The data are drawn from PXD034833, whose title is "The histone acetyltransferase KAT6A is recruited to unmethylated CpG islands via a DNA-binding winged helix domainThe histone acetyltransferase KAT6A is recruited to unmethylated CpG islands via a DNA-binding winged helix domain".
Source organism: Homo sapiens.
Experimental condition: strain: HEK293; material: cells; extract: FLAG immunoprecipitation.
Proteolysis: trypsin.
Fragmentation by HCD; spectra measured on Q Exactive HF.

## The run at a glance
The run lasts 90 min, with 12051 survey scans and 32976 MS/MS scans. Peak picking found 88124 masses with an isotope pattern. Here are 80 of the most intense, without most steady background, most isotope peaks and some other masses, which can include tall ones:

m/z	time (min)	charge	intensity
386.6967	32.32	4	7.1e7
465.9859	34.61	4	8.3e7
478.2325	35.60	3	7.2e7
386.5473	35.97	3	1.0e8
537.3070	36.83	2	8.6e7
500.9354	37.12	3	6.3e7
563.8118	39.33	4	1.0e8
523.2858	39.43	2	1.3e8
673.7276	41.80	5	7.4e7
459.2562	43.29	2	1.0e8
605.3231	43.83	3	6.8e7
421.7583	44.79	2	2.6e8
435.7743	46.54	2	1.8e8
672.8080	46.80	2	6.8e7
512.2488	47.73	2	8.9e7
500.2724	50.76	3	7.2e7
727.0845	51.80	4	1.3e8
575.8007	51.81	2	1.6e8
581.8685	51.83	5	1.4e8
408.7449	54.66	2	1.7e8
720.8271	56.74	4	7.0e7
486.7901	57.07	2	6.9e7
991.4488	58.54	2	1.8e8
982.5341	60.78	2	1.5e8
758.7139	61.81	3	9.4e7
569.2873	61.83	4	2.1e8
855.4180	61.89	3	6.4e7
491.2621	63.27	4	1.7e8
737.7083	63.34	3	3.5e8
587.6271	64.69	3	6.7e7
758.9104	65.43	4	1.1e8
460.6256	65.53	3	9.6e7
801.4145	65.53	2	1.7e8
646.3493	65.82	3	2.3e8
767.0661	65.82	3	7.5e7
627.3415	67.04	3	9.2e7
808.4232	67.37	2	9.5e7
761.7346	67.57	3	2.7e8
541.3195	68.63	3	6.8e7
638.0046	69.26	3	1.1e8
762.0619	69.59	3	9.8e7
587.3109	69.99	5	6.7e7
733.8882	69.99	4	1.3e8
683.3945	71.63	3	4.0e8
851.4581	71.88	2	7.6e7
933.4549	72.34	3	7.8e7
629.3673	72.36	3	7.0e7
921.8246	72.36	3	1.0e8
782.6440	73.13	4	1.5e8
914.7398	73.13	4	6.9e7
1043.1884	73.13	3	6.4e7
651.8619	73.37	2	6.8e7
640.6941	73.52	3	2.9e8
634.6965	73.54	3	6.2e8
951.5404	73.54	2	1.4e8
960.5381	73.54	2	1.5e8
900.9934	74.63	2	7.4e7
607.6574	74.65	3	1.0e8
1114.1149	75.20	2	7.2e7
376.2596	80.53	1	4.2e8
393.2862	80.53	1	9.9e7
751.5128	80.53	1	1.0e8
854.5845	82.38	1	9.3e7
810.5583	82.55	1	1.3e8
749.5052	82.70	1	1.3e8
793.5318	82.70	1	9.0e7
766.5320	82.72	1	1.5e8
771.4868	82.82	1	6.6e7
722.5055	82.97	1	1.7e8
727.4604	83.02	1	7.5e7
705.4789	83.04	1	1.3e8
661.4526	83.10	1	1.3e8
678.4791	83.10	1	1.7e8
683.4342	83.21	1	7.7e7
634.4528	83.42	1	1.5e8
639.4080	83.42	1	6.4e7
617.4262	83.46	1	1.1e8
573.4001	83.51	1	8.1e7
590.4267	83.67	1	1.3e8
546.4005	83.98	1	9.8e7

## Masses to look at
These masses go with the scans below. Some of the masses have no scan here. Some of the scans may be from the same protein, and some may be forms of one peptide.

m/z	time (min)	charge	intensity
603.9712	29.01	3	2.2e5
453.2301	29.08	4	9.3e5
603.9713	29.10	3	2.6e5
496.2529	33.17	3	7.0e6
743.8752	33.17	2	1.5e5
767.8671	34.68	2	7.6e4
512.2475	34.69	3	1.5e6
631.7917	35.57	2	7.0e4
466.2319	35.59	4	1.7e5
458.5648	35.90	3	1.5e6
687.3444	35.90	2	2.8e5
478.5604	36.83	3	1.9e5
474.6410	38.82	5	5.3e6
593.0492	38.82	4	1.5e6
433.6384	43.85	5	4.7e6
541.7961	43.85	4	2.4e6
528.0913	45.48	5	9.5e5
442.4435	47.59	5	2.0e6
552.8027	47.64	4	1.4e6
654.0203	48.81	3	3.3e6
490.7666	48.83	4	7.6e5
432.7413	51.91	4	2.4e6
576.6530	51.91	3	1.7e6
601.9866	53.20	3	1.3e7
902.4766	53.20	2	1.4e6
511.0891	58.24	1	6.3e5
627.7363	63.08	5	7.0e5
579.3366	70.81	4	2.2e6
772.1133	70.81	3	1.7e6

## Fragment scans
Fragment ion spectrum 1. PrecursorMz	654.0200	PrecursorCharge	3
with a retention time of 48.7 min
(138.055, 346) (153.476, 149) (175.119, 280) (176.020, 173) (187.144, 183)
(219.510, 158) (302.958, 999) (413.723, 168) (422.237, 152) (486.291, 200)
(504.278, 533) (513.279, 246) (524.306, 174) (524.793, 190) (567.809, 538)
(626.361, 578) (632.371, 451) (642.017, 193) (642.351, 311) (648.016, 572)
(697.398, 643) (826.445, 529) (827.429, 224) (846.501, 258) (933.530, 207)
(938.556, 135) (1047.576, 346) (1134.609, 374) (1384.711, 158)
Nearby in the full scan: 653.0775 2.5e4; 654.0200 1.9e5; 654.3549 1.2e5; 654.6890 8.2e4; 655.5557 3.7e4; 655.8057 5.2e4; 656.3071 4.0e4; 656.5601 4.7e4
Marked peaks: 175.119 [y1] | 413.723 [b8^2+] | 504.278 [y4] | 513.279 [b5] | 567.809 [y11^2+] | 626.361 [b6] | 632.371 [y5] | 648.016 [precursor-H2O^3+] | 697.398 [b7] | 826.445 [b8] | 846.501 [y7] | 933.530 [y8] | 1047.576 [y10] | 1134.609 [y11]
Call: RAVEGLAESGGSTLKSIER (almost certain)
Protein: Histone acetyltransferase KAT6A (KAT6A, Q92794)

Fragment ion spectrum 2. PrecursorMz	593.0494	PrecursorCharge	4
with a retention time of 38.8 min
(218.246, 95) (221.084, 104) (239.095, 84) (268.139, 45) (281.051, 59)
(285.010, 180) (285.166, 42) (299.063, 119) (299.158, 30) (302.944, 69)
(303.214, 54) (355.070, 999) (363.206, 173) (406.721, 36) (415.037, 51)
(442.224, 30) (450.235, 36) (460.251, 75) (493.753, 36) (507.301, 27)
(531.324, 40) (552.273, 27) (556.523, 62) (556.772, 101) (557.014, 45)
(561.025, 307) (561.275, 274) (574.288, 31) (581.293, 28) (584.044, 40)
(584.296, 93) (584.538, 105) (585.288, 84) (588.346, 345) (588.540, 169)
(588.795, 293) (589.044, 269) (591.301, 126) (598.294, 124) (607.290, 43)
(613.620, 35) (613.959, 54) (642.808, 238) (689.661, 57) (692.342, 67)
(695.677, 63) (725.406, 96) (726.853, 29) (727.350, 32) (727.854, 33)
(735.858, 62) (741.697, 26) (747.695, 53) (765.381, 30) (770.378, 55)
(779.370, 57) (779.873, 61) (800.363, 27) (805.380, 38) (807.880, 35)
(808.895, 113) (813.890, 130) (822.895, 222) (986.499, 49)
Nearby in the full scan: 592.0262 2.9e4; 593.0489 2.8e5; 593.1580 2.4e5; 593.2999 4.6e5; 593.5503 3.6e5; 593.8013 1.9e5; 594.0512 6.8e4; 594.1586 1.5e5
Marked peaks: 268.139 [b2-NH3] | 285.166 [b2] | 303.214 [y2] | 363.206 [y6^2+] | 406.721 [y7^2+] | 442.224 [b7^2+] | 450.235 [y8^2+] | 493.753 [y9^2+] | 531.324 [y4] | 588.346 [y5] | 588.540 [precursor-H2O^4+] | 588.795 [precursor-NH3^4+] | 589.044 [precursor-NH3^4+ isotope] | 591.301 [y16^3+] | 598.294 [b5] | 607.290 [b10^2+] | 613.620 [b17^3+] | 613.959 [b17^3+ isotope] | 642.808 [b11^2+] | 689.661 [b19^3+] | 692.342 [b12^2+] | 695.677 [y19^3+] | 725.406 [y6] | 726.853 [b13-H2O^2+] | 727.350 [b13-H2O^2+ isotope] | 727.854 [b13-H2O^2+ 2nd isotope] | 735.858 [b13^2+] | 741.697 [b20^3+] | 770.378 [b14-H2O^2+] | 779.370 [b14^2+] | 779.873 [b14^2+ isotope] | 813.890 [b15-H2O^2+] | 822.895 [b15^2+] | 986.499 [y9]
Call: QRPSEERICNAVSSSHGLDRK (almost certain)
Protein: Histone acetyltransferase KAT6A (KAT6A, Q92794)

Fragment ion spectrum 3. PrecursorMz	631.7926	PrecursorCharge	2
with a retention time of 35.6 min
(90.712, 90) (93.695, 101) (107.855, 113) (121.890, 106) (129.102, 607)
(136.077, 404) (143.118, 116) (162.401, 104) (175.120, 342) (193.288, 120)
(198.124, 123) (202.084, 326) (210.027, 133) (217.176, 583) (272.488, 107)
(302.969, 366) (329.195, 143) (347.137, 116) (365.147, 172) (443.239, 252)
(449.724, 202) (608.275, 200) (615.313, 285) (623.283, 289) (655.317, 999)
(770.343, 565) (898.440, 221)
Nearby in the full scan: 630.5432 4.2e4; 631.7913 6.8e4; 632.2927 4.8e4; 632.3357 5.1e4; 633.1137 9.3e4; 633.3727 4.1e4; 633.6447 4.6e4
Marked peaks: 136.077 [Y immonium] | 175.120 [y1] | 202.084 [b2] | 329.195 [y3] | 347.137 [b3-H2O] | 365.147 [b3] | 443.239 [y4] | 449.724 [y8^2+] | 608.275 [b5] | 623.283 [precursor-NH3^2+] | 655.317 [y6] | 770.343 [y7] | 898.440 [y8]
Call: NSYKDPDNPGR (almost certain)
Protein: Histone acetyltransferase KAT6A (KAT6A, Q92794)

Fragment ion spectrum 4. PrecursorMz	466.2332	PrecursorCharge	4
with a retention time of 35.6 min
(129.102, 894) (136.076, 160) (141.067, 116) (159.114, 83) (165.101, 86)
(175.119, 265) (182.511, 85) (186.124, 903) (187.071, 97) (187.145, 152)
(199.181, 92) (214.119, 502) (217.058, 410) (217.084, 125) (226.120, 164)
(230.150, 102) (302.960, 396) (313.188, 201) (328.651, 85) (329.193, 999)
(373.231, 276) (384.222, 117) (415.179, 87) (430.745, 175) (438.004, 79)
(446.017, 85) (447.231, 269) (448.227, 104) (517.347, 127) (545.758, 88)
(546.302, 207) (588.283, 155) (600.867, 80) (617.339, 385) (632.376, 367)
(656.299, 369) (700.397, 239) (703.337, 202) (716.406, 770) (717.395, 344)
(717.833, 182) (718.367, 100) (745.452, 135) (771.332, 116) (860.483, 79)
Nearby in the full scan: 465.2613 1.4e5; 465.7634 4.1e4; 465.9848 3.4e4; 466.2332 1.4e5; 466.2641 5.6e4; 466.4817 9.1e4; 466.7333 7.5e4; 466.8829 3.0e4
Marked peaks: 136.076 [Y immonium] | 159.114 [a2] | 165.101 [y3^2+] | 175.119 [y1] | 328.651 [y6^2+] | 329.193 [y3] | 546.302 [b10^2+] | 588.283 [y16^3+] | 656.299 [y6] | 771.332 [y7]
Call: VSNKGLNSYKDPDN[Deamidated]PGR (about even)
Protein: Histone acetyltransferase KAT6A (KAT6A, Q92794), if the peptide is right

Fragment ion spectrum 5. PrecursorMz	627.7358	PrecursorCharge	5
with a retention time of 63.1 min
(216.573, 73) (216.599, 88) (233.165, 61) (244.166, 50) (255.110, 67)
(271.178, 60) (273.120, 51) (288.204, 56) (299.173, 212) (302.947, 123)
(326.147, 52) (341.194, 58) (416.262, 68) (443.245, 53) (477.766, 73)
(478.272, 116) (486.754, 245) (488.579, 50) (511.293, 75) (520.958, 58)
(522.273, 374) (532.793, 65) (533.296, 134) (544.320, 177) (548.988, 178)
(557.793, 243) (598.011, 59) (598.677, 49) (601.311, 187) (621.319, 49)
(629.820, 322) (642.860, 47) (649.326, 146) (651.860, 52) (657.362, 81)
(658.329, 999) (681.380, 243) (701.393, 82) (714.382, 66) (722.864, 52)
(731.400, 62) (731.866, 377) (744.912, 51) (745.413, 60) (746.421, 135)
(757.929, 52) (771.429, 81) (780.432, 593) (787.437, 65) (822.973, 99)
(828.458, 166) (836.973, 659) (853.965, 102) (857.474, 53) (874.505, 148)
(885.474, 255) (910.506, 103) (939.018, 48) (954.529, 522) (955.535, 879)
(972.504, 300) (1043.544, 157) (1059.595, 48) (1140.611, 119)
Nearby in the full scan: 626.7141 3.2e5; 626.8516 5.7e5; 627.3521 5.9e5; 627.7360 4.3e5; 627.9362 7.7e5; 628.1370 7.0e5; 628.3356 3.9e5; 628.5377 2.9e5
Marked peaks: 271.178 [y2-NH3] | 273.120 [GGSA internal] | 288.204 [y2] | 341.194 [y5^2+] | 416.262 [y3] | 486.754 [y8^2+] | 522.273 [y9^2+] | 544.320 [y4] | 557.793 [y10^2+] | 601.311 [y11^2+] | 629.820 [y12^2+] | 642.860 [b11-H2O^2+] | 649.326 [y13-H2O^2+] | 651.860 [b11^2+] | 658.329 [y13^2+] | 681.380 [y5] | 701.393 [b12^2+] | 722.864 [y14-H2O^2+] | 731.866 [y14^2+] | 744.912 [b13^2+] | 745.413 [b13^2+ isotope] | 746.421 [b6] | 771.429 [b14-H2O^2+] | 780.432 [b14^2+] | 836.973 [b15^2+] | 885.474 [y7] | 910.506 [b16^2+] | 939.018 [b17^2+] | 972.504 [y8] | 1043.544 [y9] | 1059.595 [b9]
Call: SIERFLKGQKDVSALFGGSAASGFHQQLR (almost certain)
Protein: Histone acetyltransferase KAT6A (KAT6A, Q92794)

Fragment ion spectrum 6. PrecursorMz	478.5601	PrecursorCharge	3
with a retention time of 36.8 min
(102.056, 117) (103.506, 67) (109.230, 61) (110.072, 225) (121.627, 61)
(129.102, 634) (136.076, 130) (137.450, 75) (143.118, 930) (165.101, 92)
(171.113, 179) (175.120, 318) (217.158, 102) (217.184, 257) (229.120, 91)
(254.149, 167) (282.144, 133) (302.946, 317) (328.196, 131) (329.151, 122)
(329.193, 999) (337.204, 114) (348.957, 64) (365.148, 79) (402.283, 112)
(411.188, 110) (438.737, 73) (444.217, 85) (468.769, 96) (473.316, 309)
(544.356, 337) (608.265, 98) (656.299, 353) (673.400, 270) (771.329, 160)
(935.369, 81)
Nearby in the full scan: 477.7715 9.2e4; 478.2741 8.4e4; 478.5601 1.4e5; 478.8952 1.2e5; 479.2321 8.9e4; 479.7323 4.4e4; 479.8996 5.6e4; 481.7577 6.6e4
Marked peaks: 136.076 [Y immonium] | 143.118 [a2] | 165.101 [y3^2+] | 171.113 [b2] | 175.120 [y1] | 329.193 [y3] | 365.148 [NSY internal] | 444.217 [y4] | 656.299 [y6] | 771.329 [y7]
Call: GLNSYKDPDN[Deamidated]PGR (almost certain)
Protein: Histone acetyltransferase KAT6A (KAT6A, Q92794)

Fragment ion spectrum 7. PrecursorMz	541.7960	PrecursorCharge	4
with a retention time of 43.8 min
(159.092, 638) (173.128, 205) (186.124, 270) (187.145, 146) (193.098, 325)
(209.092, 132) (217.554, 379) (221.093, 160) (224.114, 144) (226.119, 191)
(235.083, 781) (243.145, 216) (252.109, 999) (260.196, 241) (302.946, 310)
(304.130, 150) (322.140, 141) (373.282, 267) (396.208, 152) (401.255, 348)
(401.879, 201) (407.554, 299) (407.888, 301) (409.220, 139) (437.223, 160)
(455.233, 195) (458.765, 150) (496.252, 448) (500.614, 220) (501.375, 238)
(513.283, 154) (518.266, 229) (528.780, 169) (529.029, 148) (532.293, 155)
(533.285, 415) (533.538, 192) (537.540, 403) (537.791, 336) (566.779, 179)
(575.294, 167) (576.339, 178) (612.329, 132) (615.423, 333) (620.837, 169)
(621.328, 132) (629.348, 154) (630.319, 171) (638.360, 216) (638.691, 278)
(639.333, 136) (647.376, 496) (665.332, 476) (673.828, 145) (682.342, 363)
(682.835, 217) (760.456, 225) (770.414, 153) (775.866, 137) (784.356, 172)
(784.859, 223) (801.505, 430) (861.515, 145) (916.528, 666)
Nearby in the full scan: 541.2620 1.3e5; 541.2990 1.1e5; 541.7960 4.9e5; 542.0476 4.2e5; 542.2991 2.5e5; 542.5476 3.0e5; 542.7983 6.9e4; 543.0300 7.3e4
Marked peaks: 159.092 [W immonium] | 186.124 [GK internal] | 187.145 [y3^2+] | 224.114 [a2] | 235.083 [b2-NH3] | 243.145 [NK internal] | 252.109 [b2] | 260.196 [y2] | 373.282 [y3] | 401.255 [y6^2+] | 437.223 [b4] | 455.233 [b12^3+] | 458.765 [y7^2+] | 500.614 [y12^3+] | 501.375 [y4] | 513.283 [y17^4+] | 518.266 [b9^2+] | 532.293 [b5-H2O] | 533.285 [b5-NH3] | 537.540 [precursor-NH3^4+] | 537.791 [precursor-NH3^4+ isotope] | 566.779 [b10-NH3^2+] | 575.294 [b10^2+] | 615.423 [y5] | 620.837 [y10-NH3^2+] | 629.348 [y10^2+] | 638.360 [y16^3+] | 638.691 [y16^3+ isotope] | 665.332 [b6] | 673.828 [b12-NH3^2+] | 682.342 [b12^2+] | 801.505 [y6] | 916.528 [y7]
Call: NHGKLDNKQNVDWNKLIK (almost certain)
Protein: Histone acetyltransferase KAT6A (KAT6A, Q92794)

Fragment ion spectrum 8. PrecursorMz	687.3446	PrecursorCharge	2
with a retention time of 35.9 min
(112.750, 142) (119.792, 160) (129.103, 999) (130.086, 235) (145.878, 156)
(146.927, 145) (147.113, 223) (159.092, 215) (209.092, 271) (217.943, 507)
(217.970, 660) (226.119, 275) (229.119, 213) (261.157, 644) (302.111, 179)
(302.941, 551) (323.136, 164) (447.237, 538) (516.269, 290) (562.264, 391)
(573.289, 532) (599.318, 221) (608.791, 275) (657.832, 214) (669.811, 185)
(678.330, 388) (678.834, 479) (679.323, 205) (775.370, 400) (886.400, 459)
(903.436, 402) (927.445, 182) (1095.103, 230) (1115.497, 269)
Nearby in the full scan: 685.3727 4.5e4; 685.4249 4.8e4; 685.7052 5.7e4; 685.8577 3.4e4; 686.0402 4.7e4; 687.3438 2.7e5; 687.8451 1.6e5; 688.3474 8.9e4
Marked peaks: 129.103 [y1-H2O] | 130.086 [y1-NH3] | 147.113 [y1] | 159.092 [W immonium] | 229.119 [b2] | 261.157 [y2] | 447.237 [y3] | 516.269 [y8^2+] | 562.264 [y4] | 573.289 [y9^2+] | 599.318 [b5] | 678.834 [precursor-NH3^2+] | 775.370 [y6] | 903.436 [y7]
Call: LDNKQNVDWNK (almost certain)
Protein: Histone acetyltransferase KAT6A (KAT6A, Q92794)

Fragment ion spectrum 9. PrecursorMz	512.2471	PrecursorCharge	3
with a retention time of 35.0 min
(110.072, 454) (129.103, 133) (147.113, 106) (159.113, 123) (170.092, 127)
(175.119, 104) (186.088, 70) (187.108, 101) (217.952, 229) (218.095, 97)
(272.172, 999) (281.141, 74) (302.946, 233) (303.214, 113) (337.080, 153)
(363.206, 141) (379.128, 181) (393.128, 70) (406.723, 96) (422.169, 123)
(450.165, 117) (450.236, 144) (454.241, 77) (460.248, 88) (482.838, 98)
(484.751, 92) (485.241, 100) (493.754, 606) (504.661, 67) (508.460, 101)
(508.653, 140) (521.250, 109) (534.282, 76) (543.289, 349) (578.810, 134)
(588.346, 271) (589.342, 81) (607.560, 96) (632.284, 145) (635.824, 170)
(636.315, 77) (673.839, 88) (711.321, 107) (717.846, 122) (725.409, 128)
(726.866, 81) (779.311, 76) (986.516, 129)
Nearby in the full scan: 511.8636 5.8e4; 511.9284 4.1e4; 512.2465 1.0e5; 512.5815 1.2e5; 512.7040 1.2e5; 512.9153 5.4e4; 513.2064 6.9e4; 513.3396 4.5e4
Relative to scan 2, the neutral mass is about 834.45 Da lighter. Shared peaks include that scan's y2, y5, y6, y6^2+, y7^2+, y8^2+, y9 and y9^2+.
Marked peaks: 110.072 [H immonium] | 129.103 [y1-H2O] | 147.113 [y1] | 159.113 [VS-CO internal] | 186.088 [NA internal] | 187.108 [VS internal] | 303.214 [y2] | 337.080 [C[Trioxidation]NA internal] | 363.206 [y6^2+] | 379.128 [b3] | 406.723 [y7^2+] | 422.169 [a4] | 450.165 [b4] | 450.236 [y8^2+] | 484.751 [y9-H2O^2+] | 485.241 [y9-NH3^2+] | 493.754 [y9^2+] | 534.282 [y10-H2O^2+] | 543.289 [y10^2+] | 578.810 [y11^2+] | 588.346 [y5] | 635.824 [y12^2+] | 711.321 [y13^2+] | 725.409 [y6] | 986.516 [y9]
Call: IC[Trioxidation]NAVSSSHGLDRK (highly likely)
Protein: Histone acetyltransferase KAT6A (KAT6A, Q92794)

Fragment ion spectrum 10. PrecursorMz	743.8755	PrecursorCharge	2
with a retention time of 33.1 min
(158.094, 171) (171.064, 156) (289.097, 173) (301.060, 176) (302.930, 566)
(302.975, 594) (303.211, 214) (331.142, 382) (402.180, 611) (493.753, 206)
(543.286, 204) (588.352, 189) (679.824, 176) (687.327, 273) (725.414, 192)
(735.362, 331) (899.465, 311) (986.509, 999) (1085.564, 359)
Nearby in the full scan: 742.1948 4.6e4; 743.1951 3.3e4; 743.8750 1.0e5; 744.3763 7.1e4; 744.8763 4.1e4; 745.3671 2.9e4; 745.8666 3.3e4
Compared with scan 9, this peptide measures about 47.98 Da lighter. The peaks in common include that scan's y2, y5, y6, y9, y9^2+ and y10^2+. Moved by the same mass, divided by the ion's charge: scan 9's b3 to 331.142, b4 to 402.180, y13^2+ to 687.327.
Marked peaks: 289.097 [CNA internal] | 303.211 [y2] | 331.142 [b3] | 402.180 [b4] | 493.753 [y9^2+] | 543.286 [y10^2+] | 588.352 [y5] | 687.327 [y13^2+] | 725.414 [y6] | 735.362 [precursor-NH3^2+] | 899.465 [y8] | 986.509 [y9] | 1085.564 [y10]
Call: ICNAVSSSHGLDRK (almost certain)
Protein: Histone acetyltransferase KAT6A (KAT6A, Q92794)

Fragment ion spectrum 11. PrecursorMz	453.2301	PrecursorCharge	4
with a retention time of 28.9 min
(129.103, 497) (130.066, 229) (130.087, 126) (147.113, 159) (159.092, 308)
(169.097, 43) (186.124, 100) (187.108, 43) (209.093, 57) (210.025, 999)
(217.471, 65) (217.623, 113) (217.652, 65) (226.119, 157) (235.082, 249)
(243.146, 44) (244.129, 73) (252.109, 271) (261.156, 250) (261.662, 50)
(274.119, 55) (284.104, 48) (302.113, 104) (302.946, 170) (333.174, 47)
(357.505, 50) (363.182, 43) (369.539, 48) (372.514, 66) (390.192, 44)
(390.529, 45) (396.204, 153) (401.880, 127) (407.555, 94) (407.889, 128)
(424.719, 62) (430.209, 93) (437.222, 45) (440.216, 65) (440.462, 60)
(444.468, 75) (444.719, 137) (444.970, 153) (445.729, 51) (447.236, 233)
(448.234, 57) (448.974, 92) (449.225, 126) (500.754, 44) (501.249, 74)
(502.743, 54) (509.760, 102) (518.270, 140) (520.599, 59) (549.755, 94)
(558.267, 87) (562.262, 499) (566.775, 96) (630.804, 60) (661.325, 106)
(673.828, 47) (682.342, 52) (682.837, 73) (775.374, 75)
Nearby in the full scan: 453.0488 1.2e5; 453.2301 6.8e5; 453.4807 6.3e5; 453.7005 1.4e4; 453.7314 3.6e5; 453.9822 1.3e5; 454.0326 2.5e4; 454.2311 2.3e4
Relative to scan 7, this peptide measures about 354.26 Da lighter. Recurring here: scan 7's b2, b4, b9^2+ and b12^2+. Shifted by that mass, divided by the ion's charge: scan 7's y4 to 147.113 (y1 here), y5 to 261.156 (y2 here), y6 to 447.236 (y3 here), y7 to 562.262 (y4 here), y17^4+ to 424.719 (y14^4+ here).
Marked peaks: 129.103 [y1-H2O] | 130.087 [y1-NH3] | 147.113 [y1] | 159.092 [W immonium] | 186.124 [GK internal] | 235.082 [b2-NH3] | 243.146 [y2-H2O] | 244.129 [y2-NH3] | 252.109 [b2] | 261.156 [y2] | 274.119 [DW-CO internal] | 302.113 [DW internal] | 333.174 [b6^2+] | 390.192 [b7^2+] | 424.719 [y14^4+] | 430.209 [y3-NH3] | 437.222 [b4] | 445.729 [b8-NH3^2+] | 447.236 [y3] | 448.974 [precursor-NH3^4+] | 449.225 [precursor-NH3^4+ isotope] | 509.760 [b9-NH3^2+] | 518.270 [b9^2+] | 562.262 [y4] | 566.775 [b10-NH3^2+] | 630.804 [y10^2+] | 661.325 [y5] | 673.828 [b12-NH3^2+] | 682.342 [b12^2+] | 775.374 [y6]
Call: NHGKLDNKQNVDWNK (almost certain)
Protein: Histone acetyltransferase KAT6A (KAT6A, Q92794)

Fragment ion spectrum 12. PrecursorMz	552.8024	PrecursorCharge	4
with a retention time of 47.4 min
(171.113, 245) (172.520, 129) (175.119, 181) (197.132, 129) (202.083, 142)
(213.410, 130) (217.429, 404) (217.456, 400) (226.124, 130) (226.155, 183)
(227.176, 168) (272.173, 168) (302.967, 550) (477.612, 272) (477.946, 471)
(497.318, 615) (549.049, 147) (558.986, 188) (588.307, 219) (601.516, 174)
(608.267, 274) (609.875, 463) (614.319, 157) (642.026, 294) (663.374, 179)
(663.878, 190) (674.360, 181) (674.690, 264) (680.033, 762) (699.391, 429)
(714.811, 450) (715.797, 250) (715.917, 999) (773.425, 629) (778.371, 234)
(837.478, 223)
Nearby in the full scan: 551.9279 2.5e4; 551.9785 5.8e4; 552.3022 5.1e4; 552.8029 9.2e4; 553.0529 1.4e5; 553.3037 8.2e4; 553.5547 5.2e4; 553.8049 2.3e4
Marked peaks: 171.113 [b2] | 175.119 [y1] | 202.083 [NS internal] | 226.155 [PK internal] | 272.173 [y2] | 477.612 [y13^3+] | 477.946 [y13^3+ isotope] | 497.318 [y4] | 609.875 [y11^2+] | 642.026 [y17^3+] | 680.033 [y18^3+] | 715.917 [y13^2+] | 773.425 [y14^2+] | 778.371 [b7] | 837.478 [y15^2+]
Call: GLNSYKDPDNPGRIALPKPR (highly likely)
Protein: Histone acetyltransferase KAT6A (KAT6A, Q92794)

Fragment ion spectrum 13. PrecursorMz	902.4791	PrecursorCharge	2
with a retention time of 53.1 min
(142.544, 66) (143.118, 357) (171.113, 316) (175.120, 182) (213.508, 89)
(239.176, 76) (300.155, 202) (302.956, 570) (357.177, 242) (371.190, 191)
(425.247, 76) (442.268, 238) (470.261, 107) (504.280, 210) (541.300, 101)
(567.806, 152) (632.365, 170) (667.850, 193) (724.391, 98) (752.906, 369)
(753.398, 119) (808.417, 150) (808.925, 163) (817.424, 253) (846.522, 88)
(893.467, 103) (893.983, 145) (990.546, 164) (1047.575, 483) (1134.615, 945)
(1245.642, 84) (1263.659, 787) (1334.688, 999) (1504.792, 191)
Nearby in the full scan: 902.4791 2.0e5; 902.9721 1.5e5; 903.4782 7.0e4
Relative to scan 1, this peptide measures about 156.09 Da lighter. Shared peaks include scan 1's y1, y4, y5, y10, y11 and y11^2+. Moved by the same mass: scan 1's b5 to 357.177 (b4 here), b6 to 470.261 (b5 here), b7 to 541.300 (b6 here).
Marked peaks: 143.118 [a2] | 171.113 [b2] | 175.120 [y1] | 300.155 [b3] | 357.177 [b4] | 371.190 [EGLA internal] | 442.268 [a5] | 470.261 [b5] | 504.280 [y4] | 541.300 [b6] | 567.806 [y11^2+] | 632.365 [y5] | 667.850 [y13^2+] | 724.391 [y14^2+] | 752.906 [y15^2+] | 808.417 [y16-H2O^2+] | 808.925 [y16-NH3^2+] | 817.424 [y16^2+] | 893.467 [precursor-H2O^2+] | 990.546 [y9] | 1047.575 [y10] | 1134.615 [y11] | 1245.642 [y12-H2O] | 1263.659 [y12] | 1334.688 [y13] | 1504.792 [y15]
Call: AVEGLAESGGSTLKSIER (almost certain)
Protein: Histone acetyltransferase KAT6A (KAT6A, Q92794)

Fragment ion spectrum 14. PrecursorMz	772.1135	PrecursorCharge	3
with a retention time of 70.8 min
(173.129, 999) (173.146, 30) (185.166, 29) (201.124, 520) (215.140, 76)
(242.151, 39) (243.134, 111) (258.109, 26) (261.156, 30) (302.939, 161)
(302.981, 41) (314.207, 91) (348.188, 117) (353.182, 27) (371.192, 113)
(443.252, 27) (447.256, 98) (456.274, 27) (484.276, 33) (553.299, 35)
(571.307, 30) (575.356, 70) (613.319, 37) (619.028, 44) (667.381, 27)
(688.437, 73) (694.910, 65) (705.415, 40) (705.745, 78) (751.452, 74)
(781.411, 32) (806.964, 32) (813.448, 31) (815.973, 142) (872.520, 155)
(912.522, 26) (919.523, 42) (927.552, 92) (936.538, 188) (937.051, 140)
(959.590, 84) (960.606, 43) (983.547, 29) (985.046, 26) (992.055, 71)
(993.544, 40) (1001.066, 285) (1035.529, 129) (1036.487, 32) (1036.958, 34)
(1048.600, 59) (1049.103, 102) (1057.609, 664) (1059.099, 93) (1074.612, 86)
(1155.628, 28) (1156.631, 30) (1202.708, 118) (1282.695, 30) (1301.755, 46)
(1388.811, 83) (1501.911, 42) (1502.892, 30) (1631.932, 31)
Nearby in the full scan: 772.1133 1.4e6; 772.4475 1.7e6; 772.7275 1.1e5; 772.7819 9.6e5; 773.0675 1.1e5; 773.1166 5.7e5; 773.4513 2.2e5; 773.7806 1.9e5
Marked peaks: 173.129 [a2] | 201.124 [b2] | 215.140 [TI internal] | 242.151 [QL internal] | 243.134 [LE internal] | 258.109 [EQ internal] | 261.156 [y2] | 314.207 [b3] | 348.188 [y3] | 353.182 [LEQ-H2O internal] | 371.192 [LEQ internal] | 443.252 [b4] | 447.256 [y4] | 484.276 [LEQL internal] | 553.299 [b5-H2O] | 571.307 [b5] | 575.356 [y5] | 688.437 [y6] | 694.910 [y13^2+] | 751.452 [y14^2+] | 806.964 [y15-H2O^2+] | 815.973 [y15^2+] | 872.520 [y16^2+] | 936.538 [y17^2+] | 959.590 [y9] | 992.055 [y18-H2O^2+] | 1001.066 [y18^2+] | 1048.600 [y19-H2O^2+] | 1049.103 [y19-NH3^2+] | 1057.609 [y19^2+] | 1074.612 [y10] | 1202.708 [y11] | 1388.811 [y13] | 1501.911 [y14]
Call: TVLEQLELSVKDGTILKVSNK (almost certain)
Protein: Histone acetyltransferase KAT6A (KAT6A, Q92794)

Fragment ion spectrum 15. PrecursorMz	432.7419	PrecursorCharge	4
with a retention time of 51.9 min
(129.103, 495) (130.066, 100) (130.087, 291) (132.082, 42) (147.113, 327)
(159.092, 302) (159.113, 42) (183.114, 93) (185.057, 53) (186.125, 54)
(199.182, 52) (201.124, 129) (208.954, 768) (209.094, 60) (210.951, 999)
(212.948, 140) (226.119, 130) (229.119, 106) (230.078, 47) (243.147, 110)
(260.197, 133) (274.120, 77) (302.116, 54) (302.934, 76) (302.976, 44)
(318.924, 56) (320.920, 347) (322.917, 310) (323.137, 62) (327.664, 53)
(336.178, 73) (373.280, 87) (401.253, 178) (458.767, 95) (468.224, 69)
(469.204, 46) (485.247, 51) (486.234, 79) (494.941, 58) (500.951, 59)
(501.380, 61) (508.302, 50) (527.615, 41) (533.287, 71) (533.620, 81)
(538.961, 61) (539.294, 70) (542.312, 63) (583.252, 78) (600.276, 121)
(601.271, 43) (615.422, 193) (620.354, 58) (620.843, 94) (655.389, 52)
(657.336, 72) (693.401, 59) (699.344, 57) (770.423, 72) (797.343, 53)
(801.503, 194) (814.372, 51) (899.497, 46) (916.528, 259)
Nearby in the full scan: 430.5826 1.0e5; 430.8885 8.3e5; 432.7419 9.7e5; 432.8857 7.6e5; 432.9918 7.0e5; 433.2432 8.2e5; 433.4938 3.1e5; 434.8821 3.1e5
Relative to scan 8, this peptide measures about 354.26 Da heavier. The peaks in common include scan 8's b2 and y1. Moved by the same mass, divided by the ion's charge: that scan's y2 to 615.422 (y5 here), y3 to 801.503 (y6 here), y4 to 916.528 (y7 here), y8^2+ to 693.401 (y11^2+ here).
Marked peaks: 129.103 [y1-H2O] | 130.087 [y1-NH3] | 147.113 [y1] | 159.092 [W immonium] | 201.124 [a2] | 229.119 [b2] | 260.197 [y2] | 373.280 [y3] | 401.253 [y6^2+] | 458.767 [y7^2+] | 485.247 [NKQN internal] | 486.234 [DNKQ internal] | 501.380 [y4] | 508.302 [y8^2+] | 538.961 [y13^3+] | 539.294 [y13^3+ isotope] | 542.312 [WNKL internal] | 615.422 [y5] | 620.354 [y10-H2O^2+] | 620.843 [y10-NH3^2+] | 693.401 [y11^2+] | 801.503 [y6] | 899.497 [y7-NH3] | 916.528 [y7]
Call: LDNKQNVDWNKLIK (almost certain)
Protein: Histone acetyltransferase KAT6A (KAT6A, Q92794)

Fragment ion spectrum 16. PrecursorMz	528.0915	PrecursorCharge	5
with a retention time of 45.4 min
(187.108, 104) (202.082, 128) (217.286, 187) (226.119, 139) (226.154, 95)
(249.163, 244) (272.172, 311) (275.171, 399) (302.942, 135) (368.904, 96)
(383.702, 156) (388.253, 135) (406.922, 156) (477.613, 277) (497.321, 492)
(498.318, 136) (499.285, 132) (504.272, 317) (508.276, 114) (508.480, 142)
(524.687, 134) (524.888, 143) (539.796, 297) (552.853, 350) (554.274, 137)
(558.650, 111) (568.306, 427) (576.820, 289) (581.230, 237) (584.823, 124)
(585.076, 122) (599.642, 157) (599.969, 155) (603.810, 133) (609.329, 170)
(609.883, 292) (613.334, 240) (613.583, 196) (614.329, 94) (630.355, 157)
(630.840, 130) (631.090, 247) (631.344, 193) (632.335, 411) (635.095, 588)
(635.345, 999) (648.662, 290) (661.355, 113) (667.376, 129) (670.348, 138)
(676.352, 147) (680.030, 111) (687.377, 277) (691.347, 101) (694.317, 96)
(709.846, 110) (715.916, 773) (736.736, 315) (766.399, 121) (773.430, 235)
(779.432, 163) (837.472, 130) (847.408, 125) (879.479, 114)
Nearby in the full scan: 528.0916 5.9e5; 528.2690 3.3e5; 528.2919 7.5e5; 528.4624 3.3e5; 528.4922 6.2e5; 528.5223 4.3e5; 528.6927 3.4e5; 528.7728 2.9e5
Relative to scan 12, the neutral mass is about 428.24 Da heavier. The peaks in common include scan 12's y2, y4, y11^2+, y13^2+, y13^3+, y14^2+, y15^2+ and y18^3+.
Marked peaks: 187.108 [b2] | 249.163 [y4^2+] | 272.172 [y2] | 368.904 [y10^3+] | 406.922 [y11^3+] | 477.613 [y13^3+] | 497.321 [y4] | 508.276 [y23^5+] | 508.480 [y23^5+ isotope] | 524.687 [precursor-NH3^5+] | 524.888 [precursor-NH3^5+ isotope] | 552.853 [y10^2+] | 558.650 [y15^3+] | 603.810 [b11^2+] | 609.883 [y11^2+] | 676.352 [b19^3+] | 680.030 [y18^3+] | 709.846 [b13^2+] | 715.916 [y13^2+] | 736.736 [y20^3+] | 773.430 [y14^2+] | 779.432 [y21^3+] | 837.472 [y15^2+] | 879.479 [precursor^3+]
Call: VSNKGLNSYKDPDNPGRIALPKPR (almost certain)
Protein: Histone acetyltransferase KAT6A (KAT6A, Q92794)

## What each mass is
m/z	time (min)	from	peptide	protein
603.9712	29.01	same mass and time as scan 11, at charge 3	NHGKLDNKQNVDWNK	KAT6A
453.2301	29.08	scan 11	NHGKLDNKQNVDWNK	KAT6A
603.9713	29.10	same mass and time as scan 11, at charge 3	NHGKLDNKQNVDWNK	KAT6A
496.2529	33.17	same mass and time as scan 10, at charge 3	ICNAVSSSHGLDRK	KAT6A
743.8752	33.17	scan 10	ICNAVSSSHGLDRK	KAT6A
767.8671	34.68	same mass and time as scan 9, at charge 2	IC[Trioxidation]NAVSSSHGLDRK	KAT6A
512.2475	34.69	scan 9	IC[Trioxidation]NAVSSSHGLDRK	KAT6A
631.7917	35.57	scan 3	NSYKDPDNPGR	KAT6A
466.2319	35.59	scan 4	VSNKGLNSYKDPDN[Deamidated]PGR (only a guess)	KAT6A, if the peptide is right
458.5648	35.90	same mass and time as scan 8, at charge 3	LDNKQNVDWNK	KAT6A
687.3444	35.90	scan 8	LDNKQNVDWNK	KAT6A
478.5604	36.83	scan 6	GLNSYKDPDN[Deamidated]PGR	KAT6A
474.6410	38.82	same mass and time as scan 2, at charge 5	QRPSEERICNAVSSSHGLDRK	KAT6A
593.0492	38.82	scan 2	QRPSEERICNAVSSSHGLDRK	KAT6A
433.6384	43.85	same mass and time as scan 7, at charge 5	NHGKLDNKQNVDWNKLIK	KAT6A
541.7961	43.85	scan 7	NHGKLDNKQNVDWNKLIK	KAT6A
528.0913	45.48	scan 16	VSNKGLNSYKDPDNPGRIALPKPR	KAT6A
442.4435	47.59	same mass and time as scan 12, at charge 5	GLNSYKDPDNPGRIALPKPR	KAT6A
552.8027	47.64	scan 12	GLNSYKDPDNPGRIALPKPR	KAT6A
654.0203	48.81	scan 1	RAVEGLAESGGSTLKSIER	KAT6A
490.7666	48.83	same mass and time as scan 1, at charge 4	RAVEGLAESGGSTLKSIER	KAT6A
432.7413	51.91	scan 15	LDNKQNVDWNKLIK	KAT6A
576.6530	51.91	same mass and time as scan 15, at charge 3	LDNKQNVDWNKLIK	KAT6A
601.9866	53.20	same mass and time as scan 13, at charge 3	AVEGLAESGGSTLKSIER	KAT6A
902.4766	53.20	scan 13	AVEGLAESGGSTLKSIER	KAT6A
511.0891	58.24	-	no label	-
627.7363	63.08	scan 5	SIERFLKGQKDVSALFGGSAASGFHQQLR	KAT6A
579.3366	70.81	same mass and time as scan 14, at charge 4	TVLEQLELSVKDGTILKVSNK	KAT6A
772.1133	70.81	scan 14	TVLEQLELSVKDGTILKVSNK	KAT6A

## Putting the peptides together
- Scans 1, 2, 3, 5, 6, 7, 8, 9, 10, 11, 12, 13, 14, 15 and 16: 14 peptides of Histone acetyltransferase KAT6A (KAT6A, Q92794). These scans cover residues 25-148 of its 2004 residues. Scan 4 may belong here too.